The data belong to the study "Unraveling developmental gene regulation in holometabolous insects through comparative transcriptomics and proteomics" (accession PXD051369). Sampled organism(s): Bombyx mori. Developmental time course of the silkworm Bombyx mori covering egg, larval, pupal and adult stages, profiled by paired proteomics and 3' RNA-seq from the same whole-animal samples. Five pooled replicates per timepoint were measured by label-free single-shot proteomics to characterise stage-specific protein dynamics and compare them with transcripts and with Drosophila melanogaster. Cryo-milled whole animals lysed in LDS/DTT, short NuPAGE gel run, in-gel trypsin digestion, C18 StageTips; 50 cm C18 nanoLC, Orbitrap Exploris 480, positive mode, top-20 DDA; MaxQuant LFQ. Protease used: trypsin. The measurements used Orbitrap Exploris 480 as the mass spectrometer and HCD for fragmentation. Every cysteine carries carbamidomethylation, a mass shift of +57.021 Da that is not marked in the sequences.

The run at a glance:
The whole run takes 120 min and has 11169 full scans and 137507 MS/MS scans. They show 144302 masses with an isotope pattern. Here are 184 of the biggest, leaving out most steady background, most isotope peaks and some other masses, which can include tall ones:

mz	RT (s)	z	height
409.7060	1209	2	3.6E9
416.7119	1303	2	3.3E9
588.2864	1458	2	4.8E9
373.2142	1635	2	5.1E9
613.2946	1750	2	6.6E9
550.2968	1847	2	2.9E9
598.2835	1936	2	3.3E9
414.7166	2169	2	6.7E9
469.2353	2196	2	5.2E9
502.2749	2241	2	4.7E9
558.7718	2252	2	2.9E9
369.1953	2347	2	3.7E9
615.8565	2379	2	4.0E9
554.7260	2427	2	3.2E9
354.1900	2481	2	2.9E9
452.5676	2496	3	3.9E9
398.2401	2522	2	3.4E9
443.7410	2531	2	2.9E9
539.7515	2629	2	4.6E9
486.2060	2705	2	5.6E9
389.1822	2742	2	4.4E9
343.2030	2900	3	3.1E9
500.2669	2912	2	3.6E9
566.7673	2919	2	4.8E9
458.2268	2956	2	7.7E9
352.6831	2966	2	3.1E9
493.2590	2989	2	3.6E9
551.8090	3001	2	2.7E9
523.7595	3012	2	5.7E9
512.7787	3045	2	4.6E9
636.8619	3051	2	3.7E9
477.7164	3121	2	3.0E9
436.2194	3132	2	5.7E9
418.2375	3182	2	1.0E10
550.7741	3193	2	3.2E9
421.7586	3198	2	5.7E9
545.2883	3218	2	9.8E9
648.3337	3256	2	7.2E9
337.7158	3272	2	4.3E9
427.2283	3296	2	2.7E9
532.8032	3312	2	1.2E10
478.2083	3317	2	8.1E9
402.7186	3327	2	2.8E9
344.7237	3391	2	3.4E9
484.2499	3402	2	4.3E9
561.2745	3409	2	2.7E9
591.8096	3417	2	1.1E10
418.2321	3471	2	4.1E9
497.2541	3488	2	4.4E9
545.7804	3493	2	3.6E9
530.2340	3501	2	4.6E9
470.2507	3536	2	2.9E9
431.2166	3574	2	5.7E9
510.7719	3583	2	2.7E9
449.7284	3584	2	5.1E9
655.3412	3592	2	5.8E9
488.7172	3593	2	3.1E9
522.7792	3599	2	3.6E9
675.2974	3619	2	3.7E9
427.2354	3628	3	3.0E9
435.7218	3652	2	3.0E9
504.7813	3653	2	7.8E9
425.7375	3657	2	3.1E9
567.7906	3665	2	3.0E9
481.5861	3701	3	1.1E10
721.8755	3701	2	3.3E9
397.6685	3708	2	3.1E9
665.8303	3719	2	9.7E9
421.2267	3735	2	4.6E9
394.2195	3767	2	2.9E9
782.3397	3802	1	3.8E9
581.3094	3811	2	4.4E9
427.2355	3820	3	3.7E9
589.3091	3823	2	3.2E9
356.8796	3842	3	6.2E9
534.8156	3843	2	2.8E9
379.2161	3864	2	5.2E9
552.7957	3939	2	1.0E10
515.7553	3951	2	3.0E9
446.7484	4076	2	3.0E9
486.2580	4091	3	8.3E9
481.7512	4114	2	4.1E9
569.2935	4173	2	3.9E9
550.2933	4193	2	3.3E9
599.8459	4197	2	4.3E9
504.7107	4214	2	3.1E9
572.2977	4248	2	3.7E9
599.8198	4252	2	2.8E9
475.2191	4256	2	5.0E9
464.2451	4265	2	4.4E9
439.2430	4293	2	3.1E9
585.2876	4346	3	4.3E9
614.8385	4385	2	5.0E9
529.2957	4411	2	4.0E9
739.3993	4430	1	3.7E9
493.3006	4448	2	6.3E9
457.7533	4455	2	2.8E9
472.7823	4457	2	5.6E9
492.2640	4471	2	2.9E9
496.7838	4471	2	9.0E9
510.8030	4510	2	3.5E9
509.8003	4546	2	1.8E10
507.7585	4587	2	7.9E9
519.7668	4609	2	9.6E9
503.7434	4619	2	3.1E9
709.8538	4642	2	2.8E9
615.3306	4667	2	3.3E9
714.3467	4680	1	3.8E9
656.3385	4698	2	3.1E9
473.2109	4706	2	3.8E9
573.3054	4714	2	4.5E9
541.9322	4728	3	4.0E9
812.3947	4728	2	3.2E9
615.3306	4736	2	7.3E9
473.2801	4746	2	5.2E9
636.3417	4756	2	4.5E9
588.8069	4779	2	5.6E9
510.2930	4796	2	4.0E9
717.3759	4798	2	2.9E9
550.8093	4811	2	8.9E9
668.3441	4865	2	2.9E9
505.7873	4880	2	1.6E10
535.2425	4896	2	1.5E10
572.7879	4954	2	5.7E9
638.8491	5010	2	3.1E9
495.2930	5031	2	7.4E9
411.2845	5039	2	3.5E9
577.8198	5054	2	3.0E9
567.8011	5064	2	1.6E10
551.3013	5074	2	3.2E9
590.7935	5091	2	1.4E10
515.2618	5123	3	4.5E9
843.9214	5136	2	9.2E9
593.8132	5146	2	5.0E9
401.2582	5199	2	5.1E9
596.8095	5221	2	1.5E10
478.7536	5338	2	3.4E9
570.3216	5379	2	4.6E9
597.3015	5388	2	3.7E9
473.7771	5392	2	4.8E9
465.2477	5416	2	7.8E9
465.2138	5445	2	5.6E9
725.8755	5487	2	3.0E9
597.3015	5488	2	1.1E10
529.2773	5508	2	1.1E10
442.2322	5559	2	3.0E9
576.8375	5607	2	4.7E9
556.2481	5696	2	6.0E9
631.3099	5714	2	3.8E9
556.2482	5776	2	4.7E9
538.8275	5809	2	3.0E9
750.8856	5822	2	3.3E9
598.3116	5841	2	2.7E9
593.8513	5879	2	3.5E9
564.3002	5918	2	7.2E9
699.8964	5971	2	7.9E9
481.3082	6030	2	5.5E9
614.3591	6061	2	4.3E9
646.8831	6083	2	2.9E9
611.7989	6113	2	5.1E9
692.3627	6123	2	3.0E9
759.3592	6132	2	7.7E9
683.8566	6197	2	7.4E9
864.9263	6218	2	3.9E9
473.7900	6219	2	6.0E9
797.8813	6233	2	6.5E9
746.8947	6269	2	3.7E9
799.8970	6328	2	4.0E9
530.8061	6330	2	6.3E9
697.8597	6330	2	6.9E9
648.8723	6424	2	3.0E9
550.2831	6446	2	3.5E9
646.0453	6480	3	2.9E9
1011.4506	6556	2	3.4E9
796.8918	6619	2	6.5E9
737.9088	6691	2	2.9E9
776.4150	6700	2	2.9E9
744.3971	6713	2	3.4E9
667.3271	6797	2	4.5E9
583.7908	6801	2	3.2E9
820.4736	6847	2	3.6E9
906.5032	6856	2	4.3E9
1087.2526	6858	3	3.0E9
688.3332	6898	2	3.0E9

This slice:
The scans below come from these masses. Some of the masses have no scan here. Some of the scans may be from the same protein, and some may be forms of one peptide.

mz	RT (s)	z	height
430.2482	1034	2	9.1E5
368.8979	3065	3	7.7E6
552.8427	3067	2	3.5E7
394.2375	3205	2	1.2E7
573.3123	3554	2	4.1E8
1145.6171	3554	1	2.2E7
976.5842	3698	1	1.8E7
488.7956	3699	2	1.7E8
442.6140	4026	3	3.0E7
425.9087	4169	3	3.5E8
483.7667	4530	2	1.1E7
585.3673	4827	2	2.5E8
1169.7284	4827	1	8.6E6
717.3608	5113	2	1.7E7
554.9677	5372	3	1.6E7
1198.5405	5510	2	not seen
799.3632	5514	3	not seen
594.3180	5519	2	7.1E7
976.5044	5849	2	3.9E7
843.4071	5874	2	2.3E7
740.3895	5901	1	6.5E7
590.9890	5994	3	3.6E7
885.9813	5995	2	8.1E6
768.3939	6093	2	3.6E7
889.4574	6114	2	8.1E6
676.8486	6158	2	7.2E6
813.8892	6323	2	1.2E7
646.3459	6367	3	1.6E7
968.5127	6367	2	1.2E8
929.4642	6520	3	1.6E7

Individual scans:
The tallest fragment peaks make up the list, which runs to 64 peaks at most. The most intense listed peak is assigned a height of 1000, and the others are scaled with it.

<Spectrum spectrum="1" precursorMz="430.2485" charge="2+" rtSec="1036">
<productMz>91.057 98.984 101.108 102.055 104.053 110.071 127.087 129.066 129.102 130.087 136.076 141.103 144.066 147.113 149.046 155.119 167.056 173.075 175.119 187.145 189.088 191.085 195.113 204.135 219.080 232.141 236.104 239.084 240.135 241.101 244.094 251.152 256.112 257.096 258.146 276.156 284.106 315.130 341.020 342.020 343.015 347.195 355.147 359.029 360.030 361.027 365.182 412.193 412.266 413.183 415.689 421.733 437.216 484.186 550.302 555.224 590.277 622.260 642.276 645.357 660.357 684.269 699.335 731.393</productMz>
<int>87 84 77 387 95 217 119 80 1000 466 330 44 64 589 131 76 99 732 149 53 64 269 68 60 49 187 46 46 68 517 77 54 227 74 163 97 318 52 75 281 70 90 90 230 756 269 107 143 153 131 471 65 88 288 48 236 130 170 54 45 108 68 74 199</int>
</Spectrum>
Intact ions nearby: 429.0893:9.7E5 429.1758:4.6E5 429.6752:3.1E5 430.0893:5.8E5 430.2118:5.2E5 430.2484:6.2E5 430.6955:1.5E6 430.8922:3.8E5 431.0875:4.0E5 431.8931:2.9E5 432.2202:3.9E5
Fragment ions:
  147.113 y1 +K
  276.156 y2 +E
  347.195 y3 +A
  660.357 y6 +AEI
  731.393 y7 +A
  129.102 y1-18
  130.087 y1-17
  258.146 y2-18
  101.108 a1
  421.733 parent-17(2+)
  102.055 E immonium
Putative peptide: KAAEIAEK
Confidence: 99%
From: Mitochondrial aldehyde dehydrogenase (692889, Q2F5Y9)

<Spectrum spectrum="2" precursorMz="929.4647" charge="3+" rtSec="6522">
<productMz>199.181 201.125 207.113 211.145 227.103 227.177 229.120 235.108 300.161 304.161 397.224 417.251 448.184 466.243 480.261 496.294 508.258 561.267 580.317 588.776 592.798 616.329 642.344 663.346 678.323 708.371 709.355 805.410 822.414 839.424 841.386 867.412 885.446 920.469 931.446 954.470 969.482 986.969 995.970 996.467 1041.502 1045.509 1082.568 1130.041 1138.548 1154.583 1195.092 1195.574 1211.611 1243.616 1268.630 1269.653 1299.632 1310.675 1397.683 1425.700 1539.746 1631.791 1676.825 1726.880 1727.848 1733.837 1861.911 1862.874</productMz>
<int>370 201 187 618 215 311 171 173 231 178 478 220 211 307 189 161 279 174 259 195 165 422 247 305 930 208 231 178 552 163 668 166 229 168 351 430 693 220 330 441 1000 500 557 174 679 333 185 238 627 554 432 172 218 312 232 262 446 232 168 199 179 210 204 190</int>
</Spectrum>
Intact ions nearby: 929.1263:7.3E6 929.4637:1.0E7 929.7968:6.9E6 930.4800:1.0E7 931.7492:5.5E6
Fragment ions:
  304.161 y2 +ER
  417.251 y3 +L
  580.317 y4 +Y
  708.371 y5 +Q
  822.414 y6 +N
  969.482 y7 +F
  1082.568 y8 +L
  1211.611 y9 +E
  1310.675 y10 +V
  1425.700 y11 +D
  1539.746 y12 +N
  1676.825 y13 +H
  1733.837 y14 +G
  867.412 y14(2+)
  1861.911 y16 +GA
  931.446 y16(2+)
  995.970 y17(2+) +E
  1045.509 y18(2+) +V
  1138.548 y19(2+) +W
  1195.092 y20(2+) +L
  1243.616 y21(2+) +P
  300.161 b3 +AVE
  986.969 y17-18(2+)
  1130.041 y19-17(2+)
  1299.632 y22-17(2+)
  201.125 int VE-28
  211.145 int PL
  227.103 int EP
  229.120 int VE
  397.224 int PLW
  496.294 int PLWV
  996.467 y17(2+) isotope
Putative peptide: AVEPLWVEGAGHNDVELFNQYLER with an M+1 precursor
Confidence: 99%
From: palmitoyl-protein hydrolase (101740107, A0A8R1WJS7)

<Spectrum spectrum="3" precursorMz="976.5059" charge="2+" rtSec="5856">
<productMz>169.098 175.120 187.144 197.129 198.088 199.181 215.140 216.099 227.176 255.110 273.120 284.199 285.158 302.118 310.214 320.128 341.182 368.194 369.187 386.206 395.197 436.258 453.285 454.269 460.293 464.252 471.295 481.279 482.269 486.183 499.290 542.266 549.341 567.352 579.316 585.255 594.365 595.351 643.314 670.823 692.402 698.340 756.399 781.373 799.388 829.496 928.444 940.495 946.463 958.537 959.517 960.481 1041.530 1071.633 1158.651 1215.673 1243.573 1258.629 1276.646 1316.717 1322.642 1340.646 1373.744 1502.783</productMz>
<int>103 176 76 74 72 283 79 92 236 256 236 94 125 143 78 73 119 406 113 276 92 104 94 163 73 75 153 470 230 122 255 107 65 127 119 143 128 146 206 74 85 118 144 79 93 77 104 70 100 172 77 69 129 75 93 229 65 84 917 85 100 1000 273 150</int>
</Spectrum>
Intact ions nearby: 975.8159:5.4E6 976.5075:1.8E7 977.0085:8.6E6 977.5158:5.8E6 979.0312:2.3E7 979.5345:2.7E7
Fragment ions:
  395.197 y3 +TM[Oxidation]K
  542.266 y4 +F
  643.314 y5 +T
  756.399 y6 +L
  1041.530 y9 +GEV
  1340.646 y12 +PSD
  670.823 y12(2+)
  227.176 b2 +IL
  284.199 b3 +G
  499.290 b5 +NT
  579.316 y5-64
  1276.646 y12-64
  1322.642 y12-18
  481.279 b5-18
  594.365 b6-18
  595.351 b6-17
  692.402 b7-17
  199.181 a2
  471.295 a5
  255.110 int GNT-18
  273.120 int GNT
  285.158 int LGN
  386.206 int LGNT
  486.183 int PSDGE
  585.255 int PSDGEV
Putative peptide: ILGNTIPSDGEVLTFTM[Oxidation]K
Confidence: 99%
From: Mitochondrial aldehyde dehydrogenase (692889, Q2F5Y9)
Another precursor seems to contribute: TSMMEGTGSLEQQLATLR, charge 2, m/z 976.98; its peaks: y1 175.120, b3 320.128, y4 460.293, y7 829.496, y8 958.537, y10 1158.651, y11 1215.673, y12 1316.717, y13 1373.744, y14 1502.783

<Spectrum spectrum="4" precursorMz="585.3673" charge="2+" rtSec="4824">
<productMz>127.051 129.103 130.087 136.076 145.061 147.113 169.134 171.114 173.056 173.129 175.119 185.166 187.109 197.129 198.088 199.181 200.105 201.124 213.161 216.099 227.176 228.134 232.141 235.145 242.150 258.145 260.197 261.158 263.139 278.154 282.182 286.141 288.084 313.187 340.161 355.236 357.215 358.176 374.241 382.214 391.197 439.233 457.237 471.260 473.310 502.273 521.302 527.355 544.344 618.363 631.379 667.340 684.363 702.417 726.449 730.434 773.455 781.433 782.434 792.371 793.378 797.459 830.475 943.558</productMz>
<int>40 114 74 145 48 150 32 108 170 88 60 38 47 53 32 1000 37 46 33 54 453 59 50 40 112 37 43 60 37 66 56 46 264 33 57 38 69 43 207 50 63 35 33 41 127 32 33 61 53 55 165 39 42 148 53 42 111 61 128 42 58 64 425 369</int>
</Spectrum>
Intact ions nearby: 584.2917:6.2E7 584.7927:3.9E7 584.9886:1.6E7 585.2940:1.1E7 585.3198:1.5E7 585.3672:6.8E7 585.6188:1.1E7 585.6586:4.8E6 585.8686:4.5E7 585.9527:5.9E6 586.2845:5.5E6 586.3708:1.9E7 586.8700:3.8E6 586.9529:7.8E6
Fragment ions:
  147.113 y1 +K
  260.197 y2 +L
  374.241 y3 +N
  473.310 y4 +V
  544.344 y5 +A
  631.379 y6 +S
  702.417 y7 +A
  773.455 y8 +A
  830.475 y9 +G
  943.558 y10 +L
  227.176 b2 +II
  129.103 y1-18
  130.087 y1-17
  357.215 y3-17
  199.181 a2
  171.114 int LG
  200.105 int GAA
  228.134 int NL
  242.150 int LGA
  258.145 int SAV
  313.187 int LGAA
  355.236 int ILGA
Putative peptide: IILGAASAVNLK
Confidence: 99%
From: Mitochondrial aldehyde dehydrogenase (692889, Q2F5Y9)

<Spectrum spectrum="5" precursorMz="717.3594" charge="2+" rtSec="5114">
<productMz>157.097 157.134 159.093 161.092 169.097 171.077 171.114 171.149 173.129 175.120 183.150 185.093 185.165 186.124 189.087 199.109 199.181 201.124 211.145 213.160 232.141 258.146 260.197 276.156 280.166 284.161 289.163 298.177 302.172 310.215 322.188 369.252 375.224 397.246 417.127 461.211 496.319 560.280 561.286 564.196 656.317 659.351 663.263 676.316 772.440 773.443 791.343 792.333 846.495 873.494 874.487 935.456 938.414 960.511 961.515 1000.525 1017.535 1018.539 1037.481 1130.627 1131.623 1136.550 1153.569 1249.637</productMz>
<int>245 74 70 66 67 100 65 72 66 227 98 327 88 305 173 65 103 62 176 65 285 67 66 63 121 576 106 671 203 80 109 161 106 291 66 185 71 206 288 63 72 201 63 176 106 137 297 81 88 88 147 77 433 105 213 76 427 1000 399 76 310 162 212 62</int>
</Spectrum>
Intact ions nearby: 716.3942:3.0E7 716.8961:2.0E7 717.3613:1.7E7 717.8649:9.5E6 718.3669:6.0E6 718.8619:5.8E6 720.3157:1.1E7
Fragment ions:
  276.156 y2 +EK
  375.224 y3 +V
  561.286 y5 +AD
  676.316 y6 +D
  791.343 y7 +N[Deamidated]
  938.414 y8 +F
  1037.481 y9 +V
  1136.550 y10 +V
  1249.637 y11 +L
  185.093 b2 +SP
  298.177 b3 +L
  397.246 b4 +V
  496.319 b5 +V
  258.146 y2-18
  280.166 b3-18
  157.097 a2
  369.252 a4
  310.215 int PLV
  417.127 int N[Deamidated]DAD
Putative peptide: SPLVVFN[Deamidated]DADVEK
Confidence: 99%
From: Mitochondrial aldehyde dehydrogenase (692889, Q2F5Y9)

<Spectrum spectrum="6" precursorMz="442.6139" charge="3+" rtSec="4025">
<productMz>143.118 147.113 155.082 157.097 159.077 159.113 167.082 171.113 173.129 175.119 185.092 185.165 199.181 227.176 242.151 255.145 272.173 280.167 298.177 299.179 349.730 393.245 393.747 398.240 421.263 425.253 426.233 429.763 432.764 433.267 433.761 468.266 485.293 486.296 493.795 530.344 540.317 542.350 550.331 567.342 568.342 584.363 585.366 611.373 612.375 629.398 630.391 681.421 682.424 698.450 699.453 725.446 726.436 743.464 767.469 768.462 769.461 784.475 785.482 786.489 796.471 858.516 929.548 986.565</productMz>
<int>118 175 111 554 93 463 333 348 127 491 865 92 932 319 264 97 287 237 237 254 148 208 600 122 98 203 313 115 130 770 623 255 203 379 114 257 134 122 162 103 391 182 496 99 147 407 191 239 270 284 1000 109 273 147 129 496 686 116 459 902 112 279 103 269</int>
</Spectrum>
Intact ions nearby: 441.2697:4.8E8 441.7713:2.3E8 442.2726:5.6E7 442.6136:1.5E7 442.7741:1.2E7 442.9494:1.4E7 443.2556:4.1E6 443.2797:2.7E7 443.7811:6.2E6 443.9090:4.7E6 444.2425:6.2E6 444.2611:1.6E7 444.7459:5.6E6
Relative to scan 4, the neutral mass is about 156.10 Da heavier. Shared peaks include scan 4's b2. Moved by the same mass: scan 4's y3 to 530.344 (y4 here), y4 to 629.398 (y5 here), y7 to 858.516 (y8 here), y8 to 929.548 (y9 here), y9 to 986.565 (y10 here).
Fragment ions:
  175.119 y1 +R
  530.344 y4 +NLK
  629.398 y5 +V
  858.516 y8 +ASA
  429.763 y8(2+)
  929.548 y9 +A
  986.565 y10 +G
  493.795 y10(2+)
  550.331 y11(2+) +L
  227.176 b2 +II
  612.375 y5-17
  769.461 y7-18
  199.181 a2
  242.151 int LGA
  398.240 int AVNL
Putative peptide: IILGAASAVNLKR
Confidence: 99%
From: Mitochondrial aldehyde dehydrogenase (692889, Q2F5Y9)

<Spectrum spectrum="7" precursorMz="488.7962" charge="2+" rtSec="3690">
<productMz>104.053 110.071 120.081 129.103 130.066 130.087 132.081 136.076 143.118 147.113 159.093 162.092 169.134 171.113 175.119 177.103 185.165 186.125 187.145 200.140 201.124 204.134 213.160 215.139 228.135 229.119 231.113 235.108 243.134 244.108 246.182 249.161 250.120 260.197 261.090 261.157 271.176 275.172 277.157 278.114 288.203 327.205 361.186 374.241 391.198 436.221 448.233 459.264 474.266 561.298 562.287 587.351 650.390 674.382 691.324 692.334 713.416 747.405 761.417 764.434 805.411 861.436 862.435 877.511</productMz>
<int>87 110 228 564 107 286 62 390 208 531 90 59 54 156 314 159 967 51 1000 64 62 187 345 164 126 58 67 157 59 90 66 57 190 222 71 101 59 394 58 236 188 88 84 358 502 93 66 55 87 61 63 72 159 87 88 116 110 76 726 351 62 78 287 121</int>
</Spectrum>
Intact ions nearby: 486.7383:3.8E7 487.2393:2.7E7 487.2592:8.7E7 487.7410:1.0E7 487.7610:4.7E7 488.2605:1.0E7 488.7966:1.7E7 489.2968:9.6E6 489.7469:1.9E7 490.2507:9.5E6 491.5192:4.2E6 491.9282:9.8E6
Fragment ions:
  147.113 y1 +K
  204.134 y2 +G
  275.172 y3 +A
  374.241 y4 +V
  650.390 y6 +YI
  764.434 y7 +N
  877.511 y8 +L
  213.160 b2 +VL
  327.205 b3 +N
  129.103 y1-18
  130.087 y1-17
  186.125 y2-18
  747.405 y7-17
  185.165 a2
  228.135 int VAG
  391.198 int LNY
  136.076 Y immonium
Putative peptide: VLNYIVAGK
Confidence: 99%
From: Mitochondrial aldehyde dehydrogenase (692889, Q2F5Y9)

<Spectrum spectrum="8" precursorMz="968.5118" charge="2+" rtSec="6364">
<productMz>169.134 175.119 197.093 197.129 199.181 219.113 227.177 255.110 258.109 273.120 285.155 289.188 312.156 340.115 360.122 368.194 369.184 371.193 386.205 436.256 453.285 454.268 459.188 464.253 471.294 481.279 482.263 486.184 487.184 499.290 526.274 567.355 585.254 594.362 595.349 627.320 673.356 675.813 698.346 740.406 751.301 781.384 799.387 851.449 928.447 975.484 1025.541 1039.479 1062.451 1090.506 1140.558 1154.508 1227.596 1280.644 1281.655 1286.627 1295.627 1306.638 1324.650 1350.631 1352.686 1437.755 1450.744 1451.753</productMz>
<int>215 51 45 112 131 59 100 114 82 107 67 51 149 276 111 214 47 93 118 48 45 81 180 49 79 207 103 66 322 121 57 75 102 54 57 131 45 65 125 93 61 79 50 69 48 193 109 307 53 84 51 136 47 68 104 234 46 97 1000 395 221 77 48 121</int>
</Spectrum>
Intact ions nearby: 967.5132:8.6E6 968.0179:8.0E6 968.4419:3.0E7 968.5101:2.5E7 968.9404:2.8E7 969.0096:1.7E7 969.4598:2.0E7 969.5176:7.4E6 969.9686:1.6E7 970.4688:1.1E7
Relative to scan 3, the neutral mass is about 15.99 Da lighter. Recurring here: that scan's b2 and b5. Shifted by that mass: scan 3's y4 to 526.274, y5 to 627.320, y6 to 740.406, y9 to 1025.541, y12 to 1324.650.
Fragment ions:
  526.274 y4
  627.320 y5 +T
  740.406 y6 +L
  1025.541 y9 +GEV
  1140.558 y10 +D
  1227.596 y11 +S
  1324.650 y12 +P
  1437.755 y13 +I
  227.177 b2 +IL
  499.290 b5 +GNT
  1306.638 y12-18
  481.279 b5-18
  482.263 b5-17
  594.362 b6-18
  595.349 b6-17
  199.181 a2
  471.294 a5
  255.110 int GNT-18
  273.120 int GNT
  285.155 int LGN
  386.205 int LGNT
  486.184 int PSDGE
  585.254 int PSDGEV
Putative peptide: ILGNTIPSDGEVLTFTMK
Confidence: 99%
From: Mitochondrial aldehyde dehydrogenase (692889, Q2F5Y9)

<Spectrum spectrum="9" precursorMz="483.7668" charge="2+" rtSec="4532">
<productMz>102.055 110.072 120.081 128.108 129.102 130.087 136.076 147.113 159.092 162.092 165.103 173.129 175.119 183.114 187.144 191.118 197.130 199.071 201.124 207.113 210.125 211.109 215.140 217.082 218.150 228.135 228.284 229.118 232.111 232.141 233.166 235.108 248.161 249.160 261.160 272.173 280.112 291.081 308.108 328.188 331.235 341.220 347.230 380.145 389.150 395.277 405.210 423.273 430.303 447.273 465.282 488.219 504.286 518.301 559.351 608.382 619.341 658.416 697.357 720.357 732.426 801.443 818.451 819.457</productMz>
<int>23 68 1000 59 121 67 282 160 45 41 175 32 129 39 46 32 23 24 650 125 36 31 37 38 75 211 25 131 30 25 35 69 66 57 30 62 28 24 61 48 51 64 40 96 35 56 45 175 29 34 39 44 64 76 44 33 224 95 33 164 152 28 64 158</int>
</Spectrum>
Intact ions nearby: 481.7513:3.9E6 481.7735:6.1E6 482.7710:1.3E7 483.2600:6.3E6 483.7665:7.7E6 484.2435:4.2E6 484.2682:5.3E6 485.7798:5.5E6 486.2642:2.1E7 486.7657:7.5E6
Fragment ions:
  175.119 y1 +R
  405.210 y3 +TE
  619.341 y5 +TL
  732.426 y6 +L
  819.457 y7 +S
  235.108 b2 +FS
  801.443 y7-18
  207.113 a2
  102.055 E immonium
  120.081 F immonium
Putative peptide: FSLTLTER
Confidence: 95%
From: palmitoyl-protein hydrolase (101740107, A0A8R1WJS7)

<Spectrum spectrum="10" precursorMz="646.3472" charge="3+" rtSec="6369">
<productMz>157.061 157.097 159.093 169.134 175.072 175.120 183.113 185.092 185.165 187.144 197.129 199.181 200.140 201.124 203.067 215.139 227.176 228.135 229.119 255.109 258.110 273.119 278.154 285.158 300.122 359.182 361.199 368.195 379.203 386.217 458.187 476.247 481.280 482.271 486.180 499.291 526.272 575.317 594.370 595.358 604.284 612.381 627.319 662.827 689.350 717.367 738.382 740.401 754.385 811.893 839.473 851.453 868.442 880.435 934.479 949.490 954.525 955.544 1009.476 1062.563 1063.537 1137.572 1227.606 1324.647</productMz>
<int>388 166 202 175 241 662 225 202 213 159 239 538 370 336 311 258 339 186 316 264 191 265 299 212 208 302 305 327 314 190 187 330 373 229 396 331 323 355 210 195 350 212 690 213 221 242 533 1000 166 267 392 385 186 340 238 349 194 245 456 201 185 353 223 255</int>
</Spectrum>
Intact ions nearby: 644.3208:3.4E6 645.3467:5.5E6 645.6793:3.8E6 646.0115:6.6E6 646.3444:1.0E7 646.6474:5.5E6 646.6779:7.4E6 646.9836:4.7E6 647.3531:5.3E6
Fragment ions:
  278.154 y2 +MK
  379.203 y3 +T
  526.272 y4 +F
  627.319 y5 +T
  740.401 y6 +L
  839.473 y7 +V
  1227.606 y11
  1324.647 y12 +P
  662.827 y12(2+)
  227.176 b2 +IL
  499.291 b5 +GNT
  612.381 b6 +I
  476.247 y8-17(2+)
  481.280 b5-18
  594.370 b6-18
  199.181 a2
  255.109 int GNT-18
  273.119 int GNT
  285.158 int LGN
  300.122 int PSD
Putative peptide: ILGNTIPSDGEVLTFTMK with an M+1 precursor
Confidence: 99%
From: Mitochondrial aldehyde dehydrogenase (692889, Q2F5Y9)

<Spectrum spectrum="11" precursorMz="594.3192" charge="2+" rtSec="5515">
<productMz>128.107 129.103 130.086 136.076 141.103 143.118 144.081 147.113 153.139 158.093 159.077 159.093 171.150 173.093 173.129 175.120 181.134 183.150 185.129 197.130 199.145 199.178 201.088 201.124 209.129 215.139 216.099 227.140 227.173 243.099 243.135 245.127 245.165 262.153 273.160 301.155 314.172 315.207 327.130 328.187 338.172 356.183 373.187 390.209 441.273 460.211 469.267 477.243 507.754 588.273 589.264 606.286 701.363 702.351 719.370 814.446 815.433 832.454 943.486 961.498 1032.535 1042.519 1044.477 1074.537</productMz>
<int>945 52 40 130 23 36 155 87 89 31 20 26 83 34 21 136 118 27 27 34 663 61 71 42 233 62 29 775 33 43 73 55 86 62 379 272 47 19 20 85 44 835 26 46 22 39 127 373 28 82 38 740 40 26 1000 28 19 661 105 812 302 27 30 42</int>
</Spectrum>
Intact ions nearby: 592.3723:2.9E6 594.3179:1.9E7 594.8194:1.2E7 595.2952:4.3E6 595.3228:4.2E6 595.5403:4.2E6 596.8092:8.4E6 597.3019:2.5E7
Fragment ions:
  175.120 y1 +R
  262.153 y2 +S
  390.209 y3 +Q
  477.243 y4 +S
  606.286 y5 +E
  719.370 y6 +L
  832.454 y7 +L
  961.498 y8 +E
  1032.535 y9 +A
  227.140 b2 +[Acetyl]-LA
  356.183 b3 +E
  469.267 b4 +L
  158.093 y1-17
  245.127 y2-17
  373.187 y3-17
  460.211 y4-17
  588.273 y5-18
  589.264 y5-17
  701.363 y6-18
  702.351 y6-17
  814.446 y7-18
  815.433 y7-17
  943.486 y8-18
  209.129 b2-18
  338.172 b3-18
  128.107 a1
  199.145 a2
  328.187 a3
  441.273 a4
  173.093 int AE-28
  201.088 int AE
  215.139 int EL-28
  216.099 int SQ
  243.135 int EL
  314.172 int AEL
Putative peptide: [Acetyl]-LAELLESQSR
Confidence: 85%
Alternative assignments: other, probability 15%
From: Mitochondrial aldehyde dehydrogenase (692889, Q2F5Y9)

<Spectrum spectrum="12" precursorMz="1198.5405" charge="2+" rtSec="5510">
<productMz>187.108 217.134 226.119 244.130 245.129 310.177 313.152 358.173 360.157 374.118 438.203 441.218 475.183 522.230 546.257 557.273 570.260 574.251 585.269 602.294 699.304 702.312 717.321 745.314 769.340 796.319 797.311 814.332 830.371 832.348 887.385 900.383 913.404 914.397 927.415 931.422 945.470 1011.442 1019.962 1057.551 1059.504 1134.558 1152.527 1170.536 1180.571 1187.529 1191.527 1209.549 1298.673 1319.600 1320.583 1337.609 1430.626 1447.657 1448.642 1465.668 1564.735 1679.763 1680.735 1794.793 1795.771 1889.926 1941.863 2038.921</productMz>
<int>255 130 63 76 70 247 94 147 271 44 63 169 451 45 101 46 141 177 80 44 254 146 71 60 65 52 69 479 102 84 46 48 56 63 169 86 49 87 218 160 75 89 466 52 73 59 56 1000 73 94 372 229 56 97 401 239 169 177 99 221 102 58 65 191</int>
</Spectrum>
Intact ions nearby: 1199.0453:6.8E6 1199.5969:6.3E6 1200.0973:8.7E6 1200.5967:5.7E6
Fragment ions:
  310.177 y2 +YK
  441.218 y3 +M
  570.260 y4 +E
  699.304 y5 +E
  814.332 y6 +D
  927.415 y7 +I
  1152.527 y9 +PQ
  1209.549 y10 +G
  1337.609 y11 +Q
  1465.668 y12 +Q
  1564.735 y13 +V
  1679.763 y14 +D
  1794.793 y15 +D
  1941.863 y16 +F
  2038.921 y17 +P
  1019.962 y17(2+)
  187.108 b2 +SV
  244.130 b3 +G
  358.173 b4 +N
  602.294 b6 +PF
  717.321 b7 +D
  832.348 b8 +D
  931.422 b9 +V
  1187.529 b11 +QQ
  796.319 y6-18
  797.311 y6-17
  1319.600 y11-18
  1320.583 y11-17
  1447.657 y12-18
  1448.642 y12-17
  1011.442 y17-17(2+)
  226.119 b3-18
  438.203 b5-17
  585.269 b6-17
  913.404 b9-18
  914.397 b9-17
  217.134 int PF-28
  245.129 int PF
  360.157 int PFD
  374.118 int DEE
  475.183 int PFDD
  574.251 int PFDDV
  702.312 int PFDDVQ
Putative peptide: SVGNPFDDVQQGPQIDEEMYK
Confidence: 99%
From: Mitochondrial aldehyde dehydrogenase (692889, Q2F5Y9)

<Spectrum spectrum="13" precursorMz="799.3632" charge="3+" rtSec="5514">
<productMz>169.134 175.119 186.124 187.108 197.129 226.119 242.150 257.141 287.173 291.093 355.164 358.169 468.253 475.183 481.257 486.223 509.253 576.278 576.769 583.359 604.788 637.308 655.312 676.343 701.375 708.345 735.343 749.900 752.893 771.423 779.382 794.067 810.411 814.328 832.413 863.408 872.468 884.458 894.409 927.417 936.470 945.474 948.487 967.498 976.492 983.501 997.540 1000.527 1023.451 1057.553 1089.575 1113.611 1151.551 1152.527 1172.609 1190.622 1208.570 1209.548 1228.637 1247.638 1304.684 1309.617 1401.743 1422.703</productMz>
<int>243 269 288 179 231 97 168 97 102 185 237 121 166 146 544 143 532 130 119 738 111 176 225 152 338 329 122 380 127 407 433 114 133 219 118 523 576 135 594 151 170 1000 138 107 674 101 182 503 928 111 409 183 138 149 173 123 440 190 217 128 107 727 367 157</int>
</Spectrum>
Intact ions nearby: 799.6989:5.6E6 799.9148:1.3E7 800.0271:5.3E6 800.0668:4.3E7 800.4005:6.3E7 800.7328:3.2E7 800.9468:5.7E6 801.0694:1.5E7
Same neutral mass as scan 12, in a different charge state and at about the same time. The peaks in common include that scan's b2, b4, y6, y7, y9 and y10.
Fragment ions:
  814.328 y6
  927.417 y7 +I
  1152.527 y9 +PQ
  576.769 y9(2+)
  1209.548 y10 +G
  187.108 b2 +SV
  358.169 b4 +GN
  226.119 b3-18
Putative peptide: SVGNPFDDVQQGPQIDEEMYK
Confidence: 90%
From: Mitochondrial aldehyde dehydrogenase (692889, Q2F5Y9)

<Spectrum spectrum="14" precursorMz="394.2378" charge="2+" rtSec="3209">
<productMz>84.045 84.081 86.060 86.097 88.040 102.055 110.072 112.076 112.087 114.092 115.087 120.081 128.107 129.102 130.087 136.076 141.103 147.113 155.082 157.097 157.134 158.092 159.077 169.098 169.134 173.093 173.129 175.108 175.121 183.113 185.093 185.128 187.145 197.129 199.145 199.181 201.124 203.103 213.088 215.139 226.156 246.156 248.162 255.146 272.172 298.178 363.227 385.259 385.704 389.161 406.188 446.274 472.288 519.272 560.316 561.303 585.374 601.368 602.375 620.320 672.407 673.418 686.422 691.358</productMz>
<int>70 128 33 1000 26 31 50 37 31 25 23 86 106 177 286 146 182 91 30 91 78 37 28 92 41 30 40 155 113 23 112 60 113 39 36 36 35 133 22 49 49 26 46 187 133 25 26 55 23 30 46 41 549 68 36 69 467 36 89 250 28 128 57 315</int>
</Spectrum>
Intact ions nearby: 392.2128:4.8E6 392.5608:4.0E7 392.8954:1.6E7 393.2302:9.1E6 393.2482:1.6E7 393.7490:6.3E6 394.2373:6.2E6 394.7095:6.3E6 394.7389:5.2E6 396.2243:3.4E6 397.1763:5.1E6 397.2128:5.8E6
Fragment ions:
  175.121 y1 +R
  272.172 y2 +P
  385.259 y3 +I
  472.288 y4 +S
  585.374 y5 +I
  686.422 y6 +T
  203.103 b2 +TT
  158.092 y1-17
  255.146 y2-17
  185.093 b2-18
  298.178 b3-18
  175.108 a2
  173.129 int IS-28
  183.113 int IS-18
  187.145 int TI-28
  197.129 int TI-18
  201.124 int IS
  215.139 int TI
  86.097 L/I immonium
  112.087 R-17 immonium
Putative peptide: TTISIPR
Confidence: 99%
From: Uncharacterized protein (A0A8R2AMN8)

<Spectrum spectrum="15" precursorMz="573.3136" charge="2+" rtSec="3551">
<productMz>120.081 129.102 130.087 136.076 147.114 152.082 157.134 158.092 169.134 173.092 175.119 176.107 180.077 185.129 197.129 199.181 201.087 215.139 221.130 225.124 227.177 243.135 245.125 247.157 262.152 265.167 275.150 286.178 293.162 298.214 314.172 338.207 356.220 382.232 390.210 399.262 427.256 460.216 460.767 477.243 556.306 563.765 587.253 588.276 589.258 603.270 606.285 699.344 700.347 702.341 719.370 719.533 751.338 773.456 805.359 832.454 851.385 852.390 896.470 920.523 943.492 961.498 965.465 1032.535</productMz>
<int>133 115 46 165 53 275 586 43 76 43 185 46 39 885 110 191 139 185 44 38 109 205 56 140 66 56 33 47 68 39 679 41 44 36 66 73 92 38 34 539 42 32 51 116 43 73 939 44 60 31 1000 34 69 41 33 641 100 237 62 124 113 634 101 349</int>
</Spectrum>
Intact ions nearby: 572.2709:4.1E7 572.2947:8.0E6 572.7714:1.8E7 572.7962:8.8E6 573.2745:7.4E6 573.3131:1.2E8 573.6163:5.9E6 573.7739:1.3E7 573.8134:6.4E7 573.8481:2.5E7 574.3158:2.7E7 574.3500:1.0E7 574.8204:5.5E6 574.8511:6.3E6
Compared with scan 11, this peptide measures about 42.01 Da lighter. Shared peaks include scan 11's y2, y3, y4, y5, y6, y7, y8 and y9. Moved by the same mass: scan 11's b2 to 185.129, b3 to 314.172, b4 to 427.256.
Fragment ions:
  175.119 y1 +R
  262.152 y2 +S
  390.210 y3 +Q
  477.243 y4 +S
  606.285 y5 +E
  719.370 y6 +L
  832.454 y7 +L
  961.498 y8 +E
  1032.535 y9 +A
  185.129 b2 +LA
  314.172 b3 +E
  427.256 b4 +L
  158.092 y1-17
  245.125 y2-17
  460.216 y4-17
  588.276 y5-18
  589.258 y5-17
  702.341 y6-17
  943.492 y8-18
  157.134 a2
  286.178 a3
  399.262 a4
  173.092 int AE-28
  199.181 int LL-28
  201.087 int AE
  215.139 int EL-28
  225.124 int EL-18
  227.177 int LL
  243.135 int EL
  338.207 int ELL-18
  356.220 int ELL
Putative peptide: LAELLESQSR
Confidence: 99%
From: Mitochondrial aldehyde dehydrogenase (692889, Q2F5Y9)

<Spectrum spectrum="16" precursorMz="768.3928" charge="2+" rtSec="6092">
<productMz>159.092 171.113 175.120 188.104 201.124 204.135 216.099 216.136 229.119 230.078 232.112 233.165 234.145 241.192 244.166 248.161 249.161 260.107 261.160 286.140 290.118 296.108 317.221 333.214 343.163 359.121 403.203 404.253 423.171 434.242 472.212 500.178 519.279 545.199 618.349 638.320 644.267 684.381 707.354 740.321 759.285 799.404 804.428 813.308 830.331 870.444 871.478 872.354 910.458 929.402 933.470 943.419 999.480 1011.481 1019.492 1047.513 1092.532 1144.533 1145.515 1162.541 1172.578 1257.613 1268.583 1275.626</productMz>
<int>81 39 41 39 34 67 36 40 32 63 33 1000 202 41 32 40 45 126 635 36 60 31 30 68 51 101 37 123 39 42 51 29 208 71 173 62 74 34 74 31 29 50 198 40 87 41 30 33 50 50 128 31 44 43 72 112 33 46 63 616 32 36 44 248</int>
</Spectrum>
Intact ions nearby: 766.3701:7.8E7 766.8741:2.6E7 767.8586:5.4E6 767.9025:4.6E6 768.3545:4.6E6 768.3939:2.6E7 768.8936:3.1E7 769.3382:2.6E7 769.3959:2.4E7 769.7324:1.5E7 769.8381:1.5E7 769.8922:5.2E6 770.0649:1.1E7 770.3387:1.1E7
Fragment ions:
  234.145 y2 +SK
  333.214 y3 +V
  404.253 y4 +A
  519.279 y5 +D
  618.349 y6 +V
  804.428 y7 +W
  933.470 y8 +E
  1047.513 y9 +N
  1162.541 y10 +N[Deamidated]
  1275.626 y11 +I
  638.320 y11(2+)
  261.160 b2 +LF
  216.136 y2-18
  1144.533 y10-18
  1145.515 y10-17
  1257.613 y11-18
  233.165 a2
  171.113 int AV
  201.124 int IN[Deamidated]-28
  229.119 int IN[Deamidated]
  230.078 int N[Deamidated]N
  286.140 int VDA
  343.163 int IN[Deamidated]N
  359.121 int N[Deamidated]NE
  545.199 int N[Deamidated]NEW
  159.092 W immonium
Putative peptide: LFIN[Deamidated]NEWVDAVSK
Confidence: 98%
From: Mitochondrial aldehyde dehydrogenase (692889, Q2F5Y9)

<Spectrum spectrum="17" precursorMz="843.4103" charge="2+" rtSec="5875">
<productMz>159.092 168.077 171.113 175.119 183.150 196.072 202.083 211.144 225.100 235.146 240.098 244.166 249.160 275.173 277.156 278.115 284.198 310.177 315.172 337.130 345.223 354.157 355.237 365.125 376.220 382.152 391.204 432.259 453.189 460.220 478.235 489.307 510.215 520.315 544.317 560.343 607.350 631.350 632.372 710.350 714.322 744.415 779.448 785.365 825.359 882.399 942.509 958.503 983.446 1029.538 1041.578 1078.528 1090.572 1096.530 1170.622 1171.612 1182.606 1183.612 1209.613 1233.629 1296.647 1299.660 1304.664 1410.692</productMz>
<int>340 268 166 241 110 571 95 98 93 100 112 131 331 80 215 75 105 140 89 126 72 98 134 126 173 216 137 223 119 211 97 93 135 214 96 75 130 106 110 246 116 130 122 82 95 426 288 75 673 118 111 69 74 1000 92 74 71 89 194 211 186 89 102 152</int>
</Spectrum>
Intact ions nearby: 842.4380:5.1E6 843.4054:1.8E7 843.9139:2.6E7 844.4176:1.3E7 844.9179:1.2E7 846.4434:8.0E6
Fragment ions:
  175.119 y1 +R
  632.372 y6
  779.448 y7 +F
  942.509 y8 +Y
  1041.578 y9 +V
  1170.622 y10 +E
  1299.660 y11 +E
  1410.692 y12-18
  240.098 b2-18
Putative peptide: [Acetyl]-QSEEEVYFSASVLR
Confidence: 40%
Alternative assignments: other, probability 60%
From: Mitochondrial aldehyde dehydrogenase (692889, Q2F5Y9), if the peptide is right

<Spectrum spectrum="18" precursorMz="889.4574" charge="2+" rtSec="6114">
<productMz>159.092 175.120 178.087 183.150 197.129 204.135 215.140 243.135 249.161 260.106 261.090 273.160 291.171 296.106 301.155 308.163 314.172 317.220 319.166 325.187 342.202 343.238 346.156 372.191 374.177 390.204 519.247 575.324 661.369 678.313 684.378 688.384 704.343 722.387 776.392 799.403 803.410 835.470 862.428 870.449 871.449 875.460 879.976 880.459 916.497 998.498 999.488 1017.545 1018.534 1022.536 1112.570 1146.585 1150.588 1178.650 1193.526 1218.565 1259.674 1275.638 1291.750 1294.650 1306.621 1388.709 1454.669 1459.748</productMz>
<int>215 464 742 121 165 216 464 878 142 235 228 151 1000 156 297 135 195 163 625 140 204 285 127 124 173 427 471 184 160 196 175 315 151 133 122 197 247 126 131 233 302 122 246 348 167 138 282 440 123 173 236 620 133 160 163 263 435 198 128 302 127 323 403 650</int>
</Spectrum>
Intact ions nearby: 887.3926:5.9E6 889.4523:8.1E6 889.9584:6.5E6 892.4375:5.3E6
Fragment ions:
  343.238 y3 +PVK
  688.384 y6 +CGK
  803.410 y7 +D
  916.497 y8 +L
  1017.545 y9 +T
  1146.585 y10 +E
  1259.674 y11 +L
  1388.709 y12 +E
  1459.748 y13 +A
  319.166 b2 +[Acetyl]-YL
  390.204 b3 +A
  519.247 b4 +E
  862.428 b7 +LET
  301.155 b2-18
  372.191 b3-18
  178.087 a1
  291.171 a2
  880.459 parent-18(2+)
  197.129 int PV
  215.140 int TL
  243.135 int EL
  314.172 int LAE
  346.156 int CGK
Putative peptide: [Acetyl]-YLAELETLDCGKPVK
Confidence: 80%
Alternative assignments: other, probability 20%
From: Mitochondrial aldehyde dehydrogenase (692889, Q2F5Y9), if the peptide is right

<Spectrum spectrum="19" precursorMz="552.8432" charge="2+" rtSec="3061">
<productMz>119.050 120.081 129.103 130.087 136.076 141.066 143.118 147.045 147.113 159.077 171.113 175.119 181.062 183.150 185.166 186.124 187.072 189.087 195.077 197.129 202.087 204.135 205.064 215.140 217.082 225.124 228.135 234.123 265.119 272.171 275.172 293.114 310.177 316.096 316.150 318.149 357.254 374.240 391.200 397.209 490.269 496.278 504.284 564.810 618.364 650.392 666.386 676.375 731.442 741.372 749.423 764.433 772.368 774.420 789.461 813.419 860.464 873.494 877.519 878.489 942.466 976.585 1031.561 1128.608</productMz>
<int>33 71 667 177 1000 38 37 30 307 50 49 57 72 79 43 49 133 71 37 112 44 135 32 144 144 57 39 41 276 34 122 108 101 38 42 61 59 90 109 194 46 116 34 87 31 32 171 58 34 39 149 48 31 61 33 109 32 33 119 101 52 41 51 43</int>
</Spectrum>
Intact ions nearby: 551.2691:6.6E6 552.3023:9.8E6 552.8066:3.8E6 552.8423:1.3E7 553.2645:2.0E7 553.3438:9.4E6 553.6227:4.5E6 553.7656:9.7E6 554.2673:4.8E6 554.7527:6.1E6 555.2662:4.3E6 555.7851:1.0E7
Against scan 7, the neutral mass is about 128.09 Da heavier. Shared peaks include that scan's y1, y2, y3, y4, y6, y7 and y8.
Fragment ions:
  147.113 y1 +K
  204.135 y2 +G
  275.172 y3 +A
  374.240 y4 +V
  650.392 y6 +YI
  764.433 y7 +N
  877.519 y8 +L
  976.585 y9 +V
  618.364 b5
  731.442 b6 +I
  129.103 y1-18
  130.087 y1-17
  186.124 y2-18
  228.135 int VAG
  391.200 int LNY
  490.269 int VLNY
  504.284 int LNYI
  136.076 Y immonium
Putative peptide: KVLNYIVAGK
Confidence: 99%
From: Mitochondrial aldehyde dehydrogenase (692889, Q2F5Y9)
Another precursor seems to contribute: ELGETPSAVCKEPLK, charge 3, m/z 553.29; its peaks: y3 357.254, y6 774.420, y7 873.494, y9 1031.561, y10 1128.608

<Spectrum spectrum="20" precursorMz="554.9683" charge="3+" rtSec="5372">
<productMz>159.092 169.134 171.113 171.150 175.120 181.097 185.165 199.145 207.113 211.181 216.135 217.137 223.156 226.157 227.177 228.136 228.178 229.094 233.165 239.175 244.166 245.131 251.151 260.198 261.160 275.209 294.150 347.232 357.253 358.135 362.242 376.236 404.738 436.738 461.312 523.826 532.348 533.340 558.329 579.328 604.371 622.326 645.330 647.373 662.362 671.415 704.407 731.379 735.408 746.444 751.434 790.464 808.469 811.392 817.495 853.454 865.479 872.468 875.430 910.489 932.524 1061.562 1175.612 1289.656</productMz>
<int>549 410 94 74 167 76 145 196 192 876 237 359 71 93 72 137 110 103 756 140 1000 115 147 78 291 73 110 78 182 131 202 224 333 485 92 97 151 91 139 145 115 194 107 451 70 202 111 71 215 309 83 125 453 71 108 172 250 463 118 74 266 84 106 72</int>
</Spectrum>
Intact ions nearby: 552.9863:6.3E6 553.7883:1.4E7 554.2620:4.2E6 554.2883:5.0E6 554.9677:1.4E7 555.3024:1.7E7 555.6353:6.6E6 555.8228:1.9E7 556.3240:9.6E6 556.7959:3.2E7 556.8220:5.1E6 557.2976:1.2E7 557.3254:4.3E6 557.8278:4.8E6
Fragment ions:
  275.209 y2 +KK
  362.242 y3 +S
  461.312 y4 +V
  532.348 y5 +A
  647.373 y6 +D
  746.444 y7 +V
  932.524 y8 +W
  1061.562 y9 +E
  1175.612 y10 +N
  1289.656 y11 +N
  645.330 y11(2+)
  261.160 b2 +LF
  731.379 b6
  233.165 a2
  358.135 int NNE
  159.092 W immonium
Putative peptide: LFINNEWVDAVSKK
Confidence: 99%
From: Mitochondrial aldehyde dehydrogenase (692889, Q2F5Y9)

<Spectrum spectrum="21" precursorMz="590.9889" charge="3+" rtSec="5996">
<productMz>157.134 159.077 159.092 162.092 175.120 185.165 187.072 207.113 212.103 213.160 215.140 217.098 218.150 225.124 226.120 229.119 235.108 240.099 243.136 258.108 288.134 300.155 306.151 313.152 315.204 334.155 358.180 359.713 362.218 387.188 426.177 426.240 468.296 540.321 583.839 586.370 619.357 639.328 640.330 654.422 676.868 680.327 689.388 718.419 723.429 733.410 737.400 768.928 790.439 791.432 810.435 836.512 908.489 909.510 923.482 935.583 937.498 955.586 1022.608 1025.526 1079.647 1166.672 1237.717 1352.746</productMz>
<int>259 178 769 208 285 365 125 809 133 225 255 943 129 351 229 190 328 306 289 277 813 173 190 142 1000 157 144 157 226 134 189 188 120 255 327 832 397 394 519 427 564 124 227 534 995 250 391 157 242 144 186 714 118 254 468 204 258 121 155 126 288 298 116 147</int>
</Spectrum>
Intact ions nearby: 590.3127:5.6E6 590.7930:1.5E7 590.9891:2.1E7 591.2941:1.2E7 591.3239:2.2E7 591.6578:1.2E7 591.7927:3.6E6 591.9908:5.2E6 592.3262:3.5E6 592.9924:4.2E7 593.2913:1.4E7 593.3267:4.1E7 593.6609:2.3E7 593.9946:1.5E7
Fragment ions:
  175.120 y1 +R
  586.370 y5
  723.429 y6 +H
  362.218 y6(2+)
  836.512 y7 +L
  935.583 y8 +V
  468.296 y8(2+)
  1022.608 y9 +S
  1079.647 y10 +G
  540.321 y10(2+)
  1166.672 y11 +S
  583.839 y11(2+)
  1237.717 y12 +A
  619.357 y12(2+)
  1352.746 y13 +D
  676.868 y13(2+)
  733.410 y14(2+) +L
  768.928 y15(2+) +A
  235.108 b2 +FS
  217.098 b2-18
  288.134 b3-18
  207.113 a2
  159.077 int SA
  185.165 int VL-28
  187.072 int DA
  213.160 int VL
  229.119 int LD
  300.155 int ALD
  387.188 int SALD
Putative peptide: FSALDASGSVLHGLIQR
Confidence: 99%
From: Uncharacterized protein (A0A8R2AMN8)

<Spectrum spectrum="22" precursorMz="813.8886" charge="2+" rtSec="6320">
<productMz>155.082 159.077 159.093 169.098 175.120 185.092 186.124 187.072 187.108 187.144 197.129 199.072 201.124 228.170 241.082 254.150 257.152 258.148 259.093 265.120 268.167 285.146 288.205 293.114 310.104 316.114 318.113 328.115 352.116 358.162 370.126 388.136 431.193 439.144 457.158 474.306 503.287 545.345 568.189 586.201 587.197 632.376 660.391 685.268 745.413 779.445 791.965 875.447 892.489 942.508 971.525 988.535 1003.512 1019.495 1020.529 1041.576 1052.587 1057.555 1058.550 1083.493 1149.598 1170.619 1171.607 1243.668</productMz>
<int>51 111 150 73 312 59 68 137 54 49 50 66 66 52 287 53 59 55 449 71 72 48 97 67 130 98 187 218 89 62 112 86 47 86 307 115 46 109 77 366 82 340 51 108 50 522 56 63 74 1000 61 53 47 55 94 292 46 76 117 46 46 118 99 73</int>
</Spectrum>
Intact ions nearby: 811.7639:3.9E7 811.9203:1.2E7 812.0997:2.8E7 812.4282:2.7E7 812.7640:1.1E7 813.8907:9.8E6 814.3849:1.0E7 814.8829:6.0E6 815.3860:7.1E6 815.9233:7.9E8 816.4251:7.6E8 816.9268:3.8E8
Fragment ions:
  175.120 y1 +R
  288.205 y2 +L
  474.306 y4 +SV
  545.345 y5 +A
  632.376 y6 +S
  779.445 y7 +F
  942.508 y8 +Y
  1041.576 y9 +V
  1170.619 y10 +E
  199.072 b2 +[Gln->pyro-Glu]-QS
  328.115 b3 +E
  457.158 b4 +E
  586.201 b5 +E
  685.268 b6 +V
  310.104 b3-18
  439.144 b4-18
  568.189 b5-18
  159.077 int SA
  169.098 int SV-18
  187.108 int SV
  241.082 int EE-18
  258.148 int ASV
  259.093 int EE
  358.162 int EEV
  370.126 int EEE-18
  388.136 int EEE
Putative peptide: [Gln->pyro-Glu]-QSEEEVYFSASVLR
Confidence: 99%
From: Mitochondrial aldehyde dehydrogenase (692889, Q2F5Y9)

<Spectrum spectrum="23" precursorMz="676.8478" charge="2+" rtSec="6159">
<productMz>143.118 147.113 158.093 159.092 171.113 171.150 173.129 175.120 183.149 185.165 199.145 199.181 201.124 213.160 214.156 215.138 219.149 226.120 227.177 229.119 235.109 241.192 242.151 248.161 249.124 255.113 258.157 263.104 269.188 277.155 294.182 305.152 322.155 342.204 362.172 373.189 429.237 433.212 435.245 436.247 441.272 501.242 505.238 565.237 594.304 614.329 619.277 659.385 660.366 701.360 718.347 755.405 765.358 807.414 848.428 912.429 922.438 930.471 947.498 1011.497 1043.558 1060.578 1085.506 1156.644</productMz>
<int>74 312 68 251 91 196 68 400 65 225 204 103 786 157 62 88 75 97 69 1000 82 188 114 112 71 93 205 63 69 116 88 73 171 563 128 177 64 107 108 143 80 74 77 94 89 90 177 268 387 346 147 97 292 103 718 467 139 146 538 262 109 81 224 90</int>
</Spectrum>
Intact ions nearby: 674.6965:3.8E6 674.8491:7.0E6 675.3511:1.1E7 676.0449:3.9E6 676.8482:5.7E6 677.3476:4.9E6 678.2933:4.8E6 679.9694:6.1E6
Fragment ions:
  175.120 y1 +R
  322.155 y2 +M[Oxidation]
  565.237 y4 +QD
  765.358 y6 +SL
  912.429 y7 +F
  1011.497 y8 +V
  229.119 b2 +DL
  342.204 b3 +I
  441.272 b4 +V
  158.093 y1-17
  258.157 y2-64
  501.242 y4-64
  614.329 y5-64
  701.360 y6-64
  848.428 y7-64
  947.498 y8-64
  1060.578 y9-64
  201.124 a2
Putative peptide: DLIVFSLQDM[Oxidation]R
Confidence: 99%
From: Uncharacterized protein (A0A8R2AMN8)

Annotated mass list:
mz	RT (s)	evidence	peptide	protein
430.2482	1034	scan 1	KAAEIAEK	Mitochondrial aldehyde dehydrogenase (Q2F5Y9)
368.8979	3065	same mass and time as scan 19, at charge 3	KVLNYIVAGK	Mitochondrial aldehyde dehydrogenase (Q2F5Y9)
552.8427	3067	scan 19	KVLNYIVAGK	Mitochondrial aldehyde dehydrogenase (Q2F5Y9)
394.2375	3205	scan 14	TTISIPR	Uncharacterized protein (A0A8R2AMN8)
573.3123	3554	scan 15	LAELLESQSR	Mitochondrial aldehyde dehydrogenase (Q2F5Y9)
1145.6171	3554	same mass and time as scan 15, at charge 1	LAELLESQSR	Mitochondrial aldehyde dehydrogenase (Q2F5Y9)
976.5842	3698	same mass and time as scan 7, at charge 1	VLNYIVAGK	Mitochondrial aldehyde dehydrogenase (Q2F5Y9)
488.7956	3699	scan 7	VLNYIVAGK	Mitochondrial aldehyde dehydrogenase (Q2F5Y9)
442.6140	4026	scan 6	IILGAASAVNLKR	Mitochondrial aldehyde dehydrogenase (Q2F5Y9)
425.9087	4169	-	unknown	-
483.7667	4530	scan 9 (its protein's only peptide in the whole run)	FSLTLTER	palmitoyl-protein hydrolase (A0A8R1WJS7) (rests on one peptide)
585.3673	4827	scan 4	IILGAASAVNLK	Mitochondrial aldehyde dehydrogenase (Q2F5Y9)
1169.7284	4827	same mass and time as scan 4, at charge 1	IILGAASAVNLK	Mitochondrial aldehyde dehydrogenase (Q2F5Y9)
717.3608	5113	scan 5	SPLVVFN[Deamidated]DADVEK	Mitochondrial aldehyde dehydrogenase (Q2F5Y9)
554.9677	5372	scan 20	LFINNEWVDAVSKK	Mitochondrial aldehyde dehydrogenase (Q2F5Y9)
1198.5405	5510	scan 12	SVGNPFDDVQQGPQIDEEMYK	Mitochondrial aldehyde dehydrogenase (Q2F5Y9)
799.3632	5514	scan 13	SVGNPFDDVQQGPQIDEEMYK	Mitochondrial aldehyde dehydrogenase (Q2F5Y9)
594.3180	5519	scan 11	[Acetyl]-LAELLESQSR	Mitochondrial aldehyde dehydrogenase (Q2F5Y9)
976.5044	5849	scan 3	ILGNTIPSDGEVLTFTM[Oxidation]K	Mitochondrial aldehyde dehydrogenase (Q2F5Y9)
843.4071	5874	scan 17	[Acetyl]-QSEEEVYFSASVLR (only a guess)	Mitochondrial aldehyde dehydrogenase (Q2F5Y9), if the peptide is right
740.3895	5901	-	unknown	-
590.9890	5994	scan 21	FSALDASGSVLHGLIQR	Uncharacterized protein (A0A8R2AMN8)
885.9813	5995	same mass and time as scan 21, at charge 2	FSALDASGSVLHGLIQR	Uncharacterized protein (A0A8R2AMN8)
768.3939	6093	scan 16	LFIN[Deamidated]NEWVDAVSK	Mitochondrial aldehyde dehydrogenase (Q2F5Y9)
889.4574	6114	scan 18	[Acetyl]-YLAELETLDCGKPVK (uncertain)	Mitochondrial aldehyde dehydrogenase (Q2F5Y9), if the peptide is right
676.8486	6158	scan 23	DLIVFSLQDM[Oxidation]R	Uncharacterized protein (A0A8R2AMN8)
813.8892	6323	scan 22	[Gln->pyro-Glu]-QSEEEVYFSASVLR	Mitochondrial aldehyde dehydrogenase (Q2F5Y9)
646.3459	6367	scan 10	ILGNTIPSDGEVLTFTMK with an M+1 precursor	Mitochondrial aldehyde dehydrogenase (Q2F5Y9)
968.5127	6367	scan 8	ILGNTIPSDGEVLTFTMK	Mitochondrial aldehyde dehydrogenase (Q2F5Y9)
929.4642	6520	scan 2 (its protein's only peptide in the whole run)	AVEPLWVEGAGHNDVELFNQYLER with an M+1 precursor	palmitoyl-protein hydrolase (A0A8R1WJS7) (rests on one peptide)

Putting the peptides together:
- Scans 1, 3, 4, 5, 6, 7, 8, 10, 11, 12, 13, 15, 16, 19, 20 and 22: 12 peptides of Mitochondrial aldehyde dehydrogenase (692889, Q2F5Y9). These scans cover residues 11-24, 80-89, 105-118, 127-144, 240-252, 261-273, 309-316 and 318-348 of its 488 residues. Scans 17 and 18 may belong here too.
- Scans 2 and 9: 2 peptides of palmitoyl-protein hydrolase (101740107, A0A8R1WJS7). These scans cover residues 46-53 and 253-276 of its 287 residues.
- Scans 14, 21 and 23: 3 peptides of Uncharacterized protein (A0A8R2AMN8). These scans cover residues 83-89, 214-224 and 349-365 of its 446 residues.